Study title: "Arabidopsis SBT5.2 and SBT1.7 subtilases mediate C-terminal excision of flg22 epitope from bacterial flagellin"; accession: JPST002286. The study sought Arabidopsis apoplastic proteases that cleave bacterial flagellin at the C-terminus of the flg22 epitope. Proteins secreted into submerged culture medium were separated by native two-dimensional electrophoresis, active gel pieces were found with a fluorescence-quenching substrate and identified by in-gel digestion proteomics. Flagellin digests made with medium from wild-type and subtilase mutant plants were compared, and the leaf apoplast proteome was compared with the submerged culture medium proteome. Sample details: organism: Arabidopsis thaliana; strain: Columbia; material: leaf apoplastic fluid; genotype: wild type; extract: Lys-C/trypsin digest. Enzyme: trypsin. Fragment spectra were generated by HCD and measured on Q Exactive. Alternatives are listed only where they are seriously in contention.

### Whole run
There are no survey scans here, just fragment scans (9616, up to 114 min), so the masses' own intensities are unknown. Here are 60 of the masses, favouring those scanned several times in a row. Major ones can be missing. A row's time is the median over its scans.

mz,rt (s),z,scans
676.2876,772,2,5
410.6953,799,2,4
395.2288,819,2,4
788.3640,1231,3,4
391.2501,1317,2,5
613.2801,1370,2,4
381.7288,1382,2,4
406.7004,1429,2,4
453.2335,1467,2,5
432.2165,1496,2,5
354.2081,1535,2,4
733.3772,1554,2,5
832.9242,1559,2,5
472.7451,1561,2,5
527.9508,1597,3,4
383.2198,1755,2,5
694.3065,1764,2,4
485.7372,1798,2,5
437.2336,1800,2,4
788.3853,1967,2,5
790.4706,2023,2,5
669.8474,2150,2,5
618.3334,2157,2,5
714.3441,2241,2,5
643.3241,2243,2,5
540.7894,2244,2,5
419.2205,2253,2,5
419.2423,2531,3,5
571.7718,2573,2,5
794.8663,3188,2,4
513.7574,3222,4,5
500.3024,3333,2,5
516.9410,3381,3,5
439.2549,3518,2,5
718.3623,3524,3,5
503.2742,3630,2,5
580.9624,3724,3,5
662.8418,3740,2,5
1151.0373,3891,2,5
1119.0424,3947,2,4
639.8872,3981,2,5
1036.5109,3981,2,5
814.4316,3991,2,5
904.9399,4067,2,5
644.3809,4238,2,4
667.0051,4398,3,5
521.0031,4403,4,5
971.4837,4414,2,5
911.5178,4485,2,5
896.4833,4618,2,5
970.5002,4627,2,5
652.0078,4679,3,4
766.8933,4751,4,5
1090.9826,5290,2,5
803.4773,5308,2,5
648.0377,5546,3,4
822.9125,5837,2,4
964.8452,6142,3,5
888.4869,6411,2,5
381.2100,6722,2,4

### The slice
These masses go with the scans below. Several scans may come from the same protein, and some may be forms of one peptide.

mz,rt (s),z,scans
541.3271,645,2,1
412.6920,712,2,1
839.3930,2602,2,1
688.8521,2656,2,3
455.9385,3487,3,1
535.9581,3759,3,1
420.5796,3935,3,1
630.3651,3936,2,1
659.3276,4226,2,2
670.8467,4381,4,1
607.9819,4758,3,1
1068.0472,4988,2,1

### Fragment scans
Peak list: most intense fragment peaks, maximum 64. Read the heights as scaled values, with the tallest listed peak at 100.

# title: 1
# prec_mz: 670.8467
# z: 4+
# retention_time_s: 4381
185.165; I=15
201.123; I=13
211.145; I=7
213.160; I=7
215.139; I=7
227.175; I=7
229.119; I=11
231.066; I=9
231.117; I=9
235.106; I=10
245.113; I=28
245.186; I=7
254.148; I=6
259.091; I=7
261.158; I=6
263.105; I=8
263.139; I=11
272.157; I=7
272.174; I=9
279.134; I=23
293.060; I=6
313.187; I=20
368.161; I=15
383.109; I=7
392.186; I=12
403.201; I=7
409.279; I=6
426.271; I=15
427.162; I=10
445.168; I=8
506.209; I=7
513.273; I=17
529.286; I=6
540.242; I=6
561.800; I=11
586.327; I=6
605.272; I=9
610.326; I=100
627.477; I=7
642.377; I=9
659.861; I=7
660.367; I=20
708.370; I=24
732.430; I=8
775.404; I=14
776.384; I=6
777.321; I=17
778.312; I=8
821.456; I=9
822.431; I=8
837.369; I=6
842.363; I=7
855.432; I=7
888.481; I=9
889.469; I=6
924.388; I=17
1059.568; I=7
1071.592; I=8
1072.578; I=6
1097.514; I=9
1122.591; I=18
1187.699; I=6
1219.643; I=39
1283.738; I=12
Candidates: {"LVDAGLTHLHLLPTFQFGDVDDEK": 0.90, "EEWISNTVTAVMVPPHIDGSEIVR via the M+1 peak": 0.05}
More than one sequence is compatible with the scan.
Annotated peaks for the leading candidate:
mz,ion
506.209,y(4)
605.272,y(5)
777.321,y(7)
924.388,y(8)
213.160,b(2)
529.286,b(10)²⁺
1283.738,b(12)
642.377,b(12)²⁺
586.327,b(16)³⁺
185.165,a(2)

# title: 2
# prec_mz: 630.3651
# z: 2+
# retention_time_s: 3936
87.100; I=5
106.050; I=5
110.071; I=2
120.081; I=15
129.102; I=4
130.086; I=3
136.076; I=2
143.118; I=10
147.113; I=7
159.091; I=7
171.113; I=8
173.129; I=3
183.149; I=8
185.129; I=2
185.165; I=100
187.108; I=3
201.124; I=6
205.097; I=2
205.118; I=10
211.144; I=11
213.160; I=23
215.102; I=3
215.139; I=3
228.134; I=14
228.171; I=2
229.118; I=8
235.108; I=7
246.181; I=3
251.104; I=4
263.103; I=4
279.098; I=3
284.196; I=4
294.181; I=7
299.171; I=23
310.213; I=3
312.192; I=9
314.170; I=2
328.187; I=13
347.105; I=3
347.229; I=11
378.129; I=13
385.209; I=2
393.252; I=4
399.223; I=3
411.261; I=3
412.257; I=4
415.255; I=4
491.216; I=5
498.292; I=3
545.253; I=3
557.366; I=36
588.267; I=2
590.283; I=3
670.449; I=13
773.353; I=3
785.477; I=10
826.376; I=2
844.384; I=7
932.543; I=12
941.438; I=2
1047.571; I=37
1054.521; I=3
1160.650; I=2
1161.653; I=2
Candidates: {"VIDFDLPITVK": 0.99}
Annotated peaks:
mz,ion
147.113,y(1)
246.181,y(2)
347.229,y(3)
557.366,y(5)
670.449,y(6)
785.477,y(7)
932.543,y(8)
1047.571,y(9)
1160.650,y(10)
213.160,b(2)
328.187,b(3)
590.283,b(5)
129.102,y(1)-H2O
130.086,y(1)-NH3
228.171,y(2)-H2O
185.165,a(2)
173.129,int. TV-CO
183.149,int. LP-CO
201.124,int. TV
211.144,int. LP
215.139,int. IT
229.118,int. ID
235.108,int. DF-CO
263.103,int. DF
294.181,int. PIT-H2O
312.192,int. PIT
378.129,int. DFD
411.261,int. PITV
491.216,int. IDFD
120.081,immonium F
1161.653,y(10)+i

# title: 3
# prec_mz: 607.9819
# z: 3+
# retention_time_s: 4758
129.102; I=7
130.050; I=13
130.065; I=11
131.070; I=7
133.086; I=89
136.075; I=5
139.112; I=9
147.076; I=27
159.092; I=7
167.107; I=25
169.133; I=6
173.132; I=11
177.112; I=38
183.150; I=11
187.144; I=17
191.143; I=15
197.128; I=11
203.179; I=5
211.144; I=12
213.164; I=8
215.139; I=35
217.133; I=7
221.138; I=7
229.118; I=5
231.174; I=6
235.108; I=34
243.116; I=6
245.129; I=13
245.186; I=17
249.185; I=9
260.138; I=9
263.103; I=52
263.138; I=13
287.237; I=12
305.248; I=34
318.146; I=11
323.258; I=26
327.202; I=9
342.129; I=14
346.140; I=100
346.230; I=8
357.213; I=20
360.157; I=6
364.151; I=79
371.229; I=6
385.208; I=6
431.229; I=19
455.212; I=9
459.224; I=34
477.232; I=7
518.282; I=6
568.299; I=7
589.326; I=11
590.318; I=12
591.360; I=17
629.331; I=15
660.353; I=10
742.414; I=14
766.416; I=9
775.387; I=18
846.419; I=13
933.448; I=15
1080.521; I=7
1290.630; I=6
Candidates: {"VGIDPFLFSADAAEELK": 0.90}
Annotated peaks:
mz,ion
518.282,y(4)
589.326,y(5)
660.353,y(6)
775.387,y(7)
846.419,y(8)
933.448,y(9)
1080.521,y(10)
385.208,b(4)
629.331,b(6)
742.414,b(7)
371.229,y(3)-H2O
129.102,a(2)
357.213,a(4)

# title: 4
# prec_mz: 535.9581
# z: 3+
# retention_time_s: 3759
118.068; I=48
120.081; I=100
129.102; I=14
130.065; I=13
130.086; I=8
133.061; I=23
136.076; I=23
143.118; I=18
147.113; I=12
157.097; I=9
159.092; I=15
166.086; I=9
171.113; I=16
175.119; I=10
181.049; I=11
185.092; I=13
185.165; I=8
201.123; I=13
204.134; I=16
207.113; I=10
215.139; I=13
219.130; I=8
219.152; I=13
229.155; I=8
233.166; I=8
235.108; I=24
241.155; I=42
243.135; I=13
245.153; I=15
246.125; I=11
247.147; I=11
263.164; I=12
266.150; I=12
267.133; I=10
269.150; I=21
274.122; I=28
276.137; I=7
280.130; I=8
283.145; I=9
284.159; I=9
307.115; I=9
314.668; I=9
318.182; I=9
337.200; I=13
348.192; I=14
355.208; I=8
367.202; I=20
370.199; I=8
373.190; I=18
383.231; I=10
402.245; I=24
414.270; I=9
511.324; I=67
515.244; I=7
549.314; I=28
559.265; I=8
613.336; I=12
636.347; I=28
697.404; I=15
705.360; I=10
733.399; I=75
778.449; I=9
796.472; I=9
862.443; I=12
Candidates: {"VFTPSVIEPSFGIGR": 0.99}
Annotated peaks:
mz,ion
175.119,y(1)
402.245,y(4)
549.314,y(5)
636.347,y(6)
733.399,y(7)
367.202,y(7)²⁺
862.443,y(8)
247.147,b(2)
348.192,b(3)
613.336,b(6)-H2O
219.152,a(2)
266.150,int. PSV-H2O
284.159,int. PSV
318.182,int. FGI
120.081,immonium F

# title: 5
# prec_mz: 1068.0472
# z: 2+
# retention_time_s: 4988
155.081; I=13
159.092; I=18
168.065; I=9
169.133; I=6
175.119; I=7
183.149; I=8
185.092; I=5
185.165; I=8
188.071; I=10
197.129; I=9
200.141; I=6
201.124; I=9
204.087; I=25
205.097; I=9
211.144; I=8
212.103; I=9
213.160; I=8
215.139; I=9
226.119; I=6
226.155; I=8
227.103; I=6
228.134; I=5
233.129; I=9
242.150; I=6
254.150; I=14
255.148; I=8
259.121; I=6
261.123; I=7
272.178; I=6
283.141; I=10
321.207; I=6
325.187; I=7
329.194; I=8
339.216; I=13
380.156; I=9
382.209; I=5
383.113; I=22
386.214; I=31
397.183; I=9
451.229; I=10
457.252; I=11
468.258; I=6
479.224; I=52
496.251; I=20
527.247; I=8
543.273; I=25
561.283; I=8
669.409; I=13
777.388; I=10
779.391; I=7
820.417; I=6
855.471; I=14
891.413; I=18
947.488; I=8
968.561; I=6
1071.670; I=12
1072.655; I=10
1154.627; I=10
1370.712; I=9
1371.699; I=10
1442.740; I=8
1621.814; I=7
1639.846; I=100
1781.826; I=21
Candidates: {"AGNPGVPTASEWIADVLAPGGR": 0.90}
Annotated peaks:
mz,ion
175.119,y(1)
386.214,y(4)
457.252,y(5)
669.409,y(7)
855.471,y(9)
968.561,y(10)
1154.627,y(11)
1370.712,y(13)
1639.846,y(16)
820.417,y(16)²⁺
397.183,b(5)
496.251,b(6)
1621.814,y(16)-H2O
380.156,b(5)-NH3
479.224,b(6)-NH3
468.258,a(6)
155.081,int. PG
169.133,int. VP-CO
185.165,int. VL-CO
197.129,int. VP
212.103,int. NP
213.160,int. VL
226.119,int. APG
254.150,int. PGV
283.141,int. APGG
159.092,immonium W

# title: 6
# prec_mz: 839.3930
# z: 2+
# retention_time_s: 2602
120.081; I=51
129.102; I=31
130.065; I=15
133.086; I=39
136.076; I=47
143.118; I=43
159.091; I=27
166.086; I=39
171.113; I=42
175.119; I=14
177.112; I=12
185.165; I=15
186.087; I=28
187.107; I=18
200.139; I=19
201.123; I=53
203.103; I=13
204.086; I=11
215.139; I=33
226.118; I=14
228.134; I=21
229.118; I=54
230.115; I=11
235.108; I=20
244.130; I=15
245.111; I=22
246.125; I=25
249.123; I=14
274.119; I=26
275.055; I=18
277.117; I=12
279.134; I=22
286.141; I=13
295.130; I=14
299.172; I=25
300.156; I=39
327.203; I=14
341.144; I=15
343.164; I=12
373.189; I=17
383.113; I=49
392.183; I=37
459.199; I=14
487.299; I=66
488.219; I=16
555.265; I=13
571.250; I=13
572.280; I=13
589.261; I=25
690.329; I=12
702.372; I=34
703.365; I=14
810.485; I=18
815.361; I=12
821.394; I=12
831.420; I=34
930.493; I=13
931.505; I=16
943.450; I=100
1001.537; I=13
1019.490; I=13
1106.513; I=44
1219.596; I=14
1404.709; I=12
Candidates: {"SWANLYPEDDPSRK": 0.90}
Annotated peaks:
mz,ion
487.299,y(4)
943.450,y(8)
1106.513,y(9)
1219.596,y(10)
274.119,b(2)
459.199,b(4)
572.280,b(5)
129.102,y(1)-H2O
246.125,a(2)
299.172,int. ANL
136.076,immonium Y
159.091,immonium W

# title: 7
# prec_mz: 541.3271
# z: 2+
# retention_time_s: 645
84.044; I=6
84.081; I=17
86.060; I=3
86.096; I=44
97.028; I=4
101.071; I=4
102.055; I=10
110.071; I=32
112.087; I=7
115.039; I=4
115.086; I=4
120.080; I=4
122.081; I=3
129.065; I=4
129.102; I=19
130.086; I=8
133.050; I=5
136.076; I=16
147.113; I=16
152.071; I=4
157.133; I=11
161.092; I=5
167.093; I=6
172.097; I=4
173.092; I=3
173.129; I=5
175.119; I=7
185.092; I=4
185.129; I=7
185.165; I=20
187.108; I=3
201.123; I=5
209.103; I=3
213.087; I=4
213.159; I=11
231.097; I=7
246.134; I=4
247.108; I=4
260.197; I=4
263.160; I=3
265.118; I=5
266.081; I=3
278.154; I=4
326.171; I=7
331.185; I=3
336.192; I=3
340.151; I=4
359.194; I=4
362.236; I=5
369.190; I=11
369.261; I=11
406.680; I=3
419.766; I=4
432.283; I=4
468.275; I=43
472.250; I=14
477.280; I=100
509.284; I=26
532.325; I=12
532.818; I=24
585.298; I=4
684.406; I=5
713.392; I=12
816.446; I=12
Candidates: unidentified

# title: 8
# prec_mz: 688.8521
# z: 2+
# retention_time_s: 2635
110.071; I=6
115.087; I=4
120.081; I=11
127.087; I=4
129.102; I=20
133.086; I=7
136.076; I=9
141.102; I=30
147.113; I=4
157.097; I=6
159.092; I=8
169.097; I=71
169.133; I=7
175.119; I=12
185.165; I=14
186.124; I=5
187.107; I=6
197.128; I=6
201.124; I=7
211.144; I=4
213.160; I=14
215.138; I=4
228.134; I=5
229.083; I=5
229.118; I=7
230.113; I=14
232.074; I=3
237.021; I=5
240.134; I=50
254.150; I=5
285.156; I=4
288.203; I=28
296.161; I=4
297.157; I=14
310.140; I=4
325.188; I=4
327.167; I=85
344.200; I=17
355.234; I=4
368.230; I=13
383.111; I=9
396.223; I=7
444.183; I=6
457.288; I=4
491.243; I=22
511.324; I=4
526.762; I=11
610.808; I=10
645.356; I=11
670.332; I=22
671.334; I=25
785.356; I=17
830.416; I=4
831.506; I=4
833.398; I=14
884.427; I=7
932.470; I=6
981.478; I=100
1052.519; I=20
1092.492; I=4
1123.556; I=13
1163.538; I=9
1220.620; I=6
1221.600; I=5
Candidates: {"GVPAAPVDNFYAR": 0.99}
Annotated peaks:
mz,ion
175.119,y(1)
670.332,y(5)
785.356,y(6)
884.427,y(7)
981.478,y(8)
491.243,y(8)²⁺
1052.519,y(9)
526.762,y(9)²⁺
1123.556,y(10)
1220.620,y(11)
610.808,y(11)²⁺
157.097,b(2)
254.150,b(3)
325.188,b(4)
396.223,b(5)
129.102,a(2)
368.230,a(5)
240.134,int. PAA
120.081,immonium F
136.076,immonium Y

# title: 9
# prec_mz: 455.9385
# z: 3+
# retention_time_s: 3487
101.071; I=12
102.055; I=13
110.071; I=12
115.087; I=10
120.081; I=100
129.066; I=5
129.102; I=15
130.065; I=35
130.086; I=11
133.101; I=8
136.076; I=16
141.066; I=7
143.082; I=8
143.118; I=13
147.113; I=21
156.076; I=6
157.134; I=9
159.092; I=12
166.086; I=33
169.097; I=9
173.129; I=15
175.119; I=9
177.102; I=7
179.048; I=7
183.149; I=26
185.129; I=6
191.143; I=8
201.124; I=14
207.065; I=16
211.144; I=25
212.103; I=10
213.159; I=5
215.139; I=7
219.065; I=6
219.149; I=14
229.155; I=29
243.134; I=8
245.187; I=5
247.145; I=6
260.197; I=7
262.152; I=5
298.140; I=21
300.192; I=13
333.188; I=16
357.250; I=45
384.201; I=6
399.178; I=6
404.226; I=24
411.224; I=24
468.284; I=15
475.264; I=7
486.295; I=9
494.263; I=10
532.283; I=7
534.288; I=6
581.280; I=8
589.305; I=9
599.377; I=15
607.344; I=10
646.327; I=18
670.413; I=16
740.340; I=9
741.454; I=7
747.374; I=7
Candidates: {"IPAELTAALEPIK": 0.95}
Annotated peaks:
mz,ion
147.113,y(1)
260.197,y(2)
357.250,y(3)
486.295,y(4)
599.377,y(5)
300.192,y(5)²⁺
670.413,y(6)
741.454,y(7)
211.144,b(2)
411.224,b(4)
129.102,y(1)-H2O
130.086,y(1)-NH3
468.284,y(4)-H2O
607.344,b(6)-H2O
183.149,a(2)
298.140,int. PAE
102.055,immonium E

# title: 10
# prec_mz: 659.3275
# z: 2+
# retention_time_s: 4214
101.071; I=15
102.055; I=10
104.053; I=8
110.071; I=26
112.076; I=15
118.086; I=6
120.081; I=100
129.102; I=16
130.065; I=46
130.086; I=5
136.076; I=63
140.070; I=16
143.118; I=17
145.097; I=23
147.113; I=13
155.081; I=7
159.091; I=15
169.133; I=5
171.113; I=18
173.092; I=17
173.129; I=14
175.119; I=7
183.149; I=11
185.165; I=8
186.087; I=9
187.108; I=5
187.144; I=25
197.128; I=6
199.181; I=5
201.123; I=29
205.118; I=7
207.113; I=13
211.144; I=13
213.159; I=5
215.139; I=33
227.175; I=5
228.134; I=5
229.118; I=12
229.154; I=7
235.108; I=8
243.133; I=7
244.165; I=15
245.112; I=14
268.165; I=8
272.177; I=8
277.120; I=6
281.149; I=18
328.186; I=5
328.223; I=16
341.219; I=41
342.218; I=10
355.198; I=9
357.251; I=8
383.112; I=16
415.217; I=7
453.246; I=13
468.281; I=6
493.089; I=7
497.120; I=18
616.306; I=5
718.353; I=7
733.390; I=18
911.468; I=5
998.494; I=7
Candidates: {"TAFSFEFFPPK": 0.99}
Annotated peaks:
mz,ion
147.113,y(1)
244.165,y(2)
341.219,y(3)
911.468,y(7)
998.494,y(8)
173.092,b(2)
129.102,y(1)-H2O
130.086,y(1)-NH3
155.081,b(2)-H2O
145.097,a(2)
102.055,immonium E
120.081,immonium F

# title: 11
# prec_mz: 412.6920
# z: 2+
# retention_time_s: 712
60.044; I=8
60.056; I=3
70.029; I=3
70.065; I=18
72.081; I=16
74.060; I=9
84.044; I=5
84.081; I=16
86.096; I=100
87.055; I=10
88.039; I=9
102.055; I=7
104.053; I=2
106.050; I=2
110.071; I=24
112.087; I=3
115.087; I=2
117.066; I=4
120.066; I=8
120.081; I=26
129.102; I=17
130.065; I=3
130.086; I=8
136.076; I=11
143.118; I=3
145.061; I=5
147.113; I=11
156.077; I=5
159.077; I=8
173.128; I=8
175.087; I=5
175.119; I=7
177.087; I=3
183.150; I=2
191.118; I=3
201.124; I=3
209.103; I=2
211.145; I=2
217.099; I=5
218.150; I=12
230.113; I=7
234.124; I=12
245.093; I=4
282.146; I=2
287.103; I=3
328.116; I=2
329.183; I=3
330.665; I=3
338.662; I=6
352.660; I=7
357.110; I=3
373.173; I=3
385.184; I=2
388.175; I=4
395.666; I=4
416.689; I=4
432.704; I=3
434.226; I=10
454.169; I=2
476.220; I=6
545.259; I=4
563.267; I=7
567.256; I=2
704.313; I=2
Candidates: {"NFESEAK": 0.98}
Annotated peaks:
mz,ion
147.113,y(1)
218.150,y(2)
434.226,y(4)
563.267,y(5)
129.102,y(1)-H2O
130.086,y(1)-NH3
201.124,y(2)-NH3
329.183,y(3)-H2O
209.103,y(4)-NH3²⁺
545.259,y(5)-H2O
245.093,b(2)-NH3
87.055,a(1)
234.124,a(2)
60.044,immonium S
84.044,immonium E-H2O
84.081,immonium K-NH3
102.055,immonium E
120.081,immonium F

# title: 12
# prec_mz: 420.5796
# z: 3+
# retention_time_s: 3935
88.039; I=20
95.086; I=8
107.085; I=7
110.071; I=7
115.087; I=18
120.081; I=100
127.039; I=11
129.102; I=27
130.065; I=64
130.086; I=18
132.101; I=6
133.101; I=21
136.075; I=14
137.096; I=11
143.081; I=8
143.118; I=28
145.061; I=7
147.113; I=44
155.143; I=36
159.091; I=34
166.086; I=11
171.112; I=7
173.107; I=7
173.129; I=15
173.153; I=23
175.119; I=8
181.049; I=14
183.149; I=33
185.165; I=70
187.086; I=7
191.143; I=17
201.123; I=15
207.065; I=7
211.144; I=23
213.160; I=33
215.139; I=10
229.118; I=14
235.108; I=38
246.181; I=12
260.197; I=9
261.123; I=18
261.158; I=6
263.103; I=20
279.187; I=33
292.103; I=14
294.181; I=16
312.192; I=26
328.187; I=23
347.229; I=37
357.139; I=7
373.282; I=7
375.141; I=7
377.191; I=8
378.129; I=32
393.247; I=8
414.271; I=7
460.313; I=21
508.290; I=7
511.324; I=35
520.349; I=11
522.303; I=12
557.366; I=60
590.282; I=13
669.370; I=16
Same neutral mass as scan 2, at another charge and at about the same time. Recurring here: scan 2's b(2), b(3), b(5), y(1), y(2), y(3) and y(5).
Candidates: {"VIDFDLPITVK": 0.99}
Annotated peaks:
mz,ion
147.113,y(1)
246.181,y(2)
347.229,y(3)
460.313,y(4)
557.366,y(5)
279.187,y(5)²⁺
213.160,b(2)
328.187,b(3)
590.282,b(5)
129.102,y(1)-H2O
130.086,y(1)-NH3
185.165,a(2)
294.181,int. PIT-H2O
312.192,int. PIT
378.129,int. DFD
88.039,immonium D
120.081,immonium F

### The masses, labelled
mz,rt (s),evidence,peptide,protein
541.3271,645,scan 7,unknown,-
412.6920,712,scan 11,NFESEAK,APP2
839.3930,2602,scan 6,SWANLYPEDDPSRK,MTHFR1
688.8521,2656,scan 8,GVPAAPVDNFYAR,HEXO1
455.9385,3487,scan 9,IPAELTAALEPIK,MTHFR1
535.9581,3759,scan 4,VFTPSVIEPSFGIGR,At1g29880
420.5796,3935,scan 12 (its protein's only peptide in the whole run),VIDFDLPITVK,Elongation factor P (EF-P) family protein (A0A654F590) (rests on one peptide)
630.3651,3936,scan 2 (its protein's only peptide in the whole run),VIDFDLPITVK,Elongation factor P (EF-P) family protein (A0A654F590) (rests on one peptide)
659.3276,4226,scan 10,TAFSFEFFPPK,MTHFR1 (or a close relative)
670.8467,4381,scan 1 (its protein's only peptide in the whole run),LVDAGLTHLHLLPTFQFGDVDDEK,PU1 (rests on one peptide)
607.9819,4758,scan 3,VGIDPFLFSADAAEELK,APP2
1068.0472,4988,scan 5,AGNPGVPTASEWIADVLAPGGR,APP2

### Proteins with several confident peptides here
- Scans 3, 5 and 11: 3 peptides of Aminopeptidase P2 (APP2, Q8RY11, Arabidopsis thaliana). These scans cover residues 165-203 and 374-380 of its 710 residues.
- Scans 6, 9 and 10: 3 peptides of Methylenetetrahydrofolate reductase (NADH) 1 (MTHFR1, Q9SE60, Arabidopsis thaliana). These scans cover residues 16-26, 241-253 and 550-563 of its 592 residues. 1 of the peptides could also come from a close relative.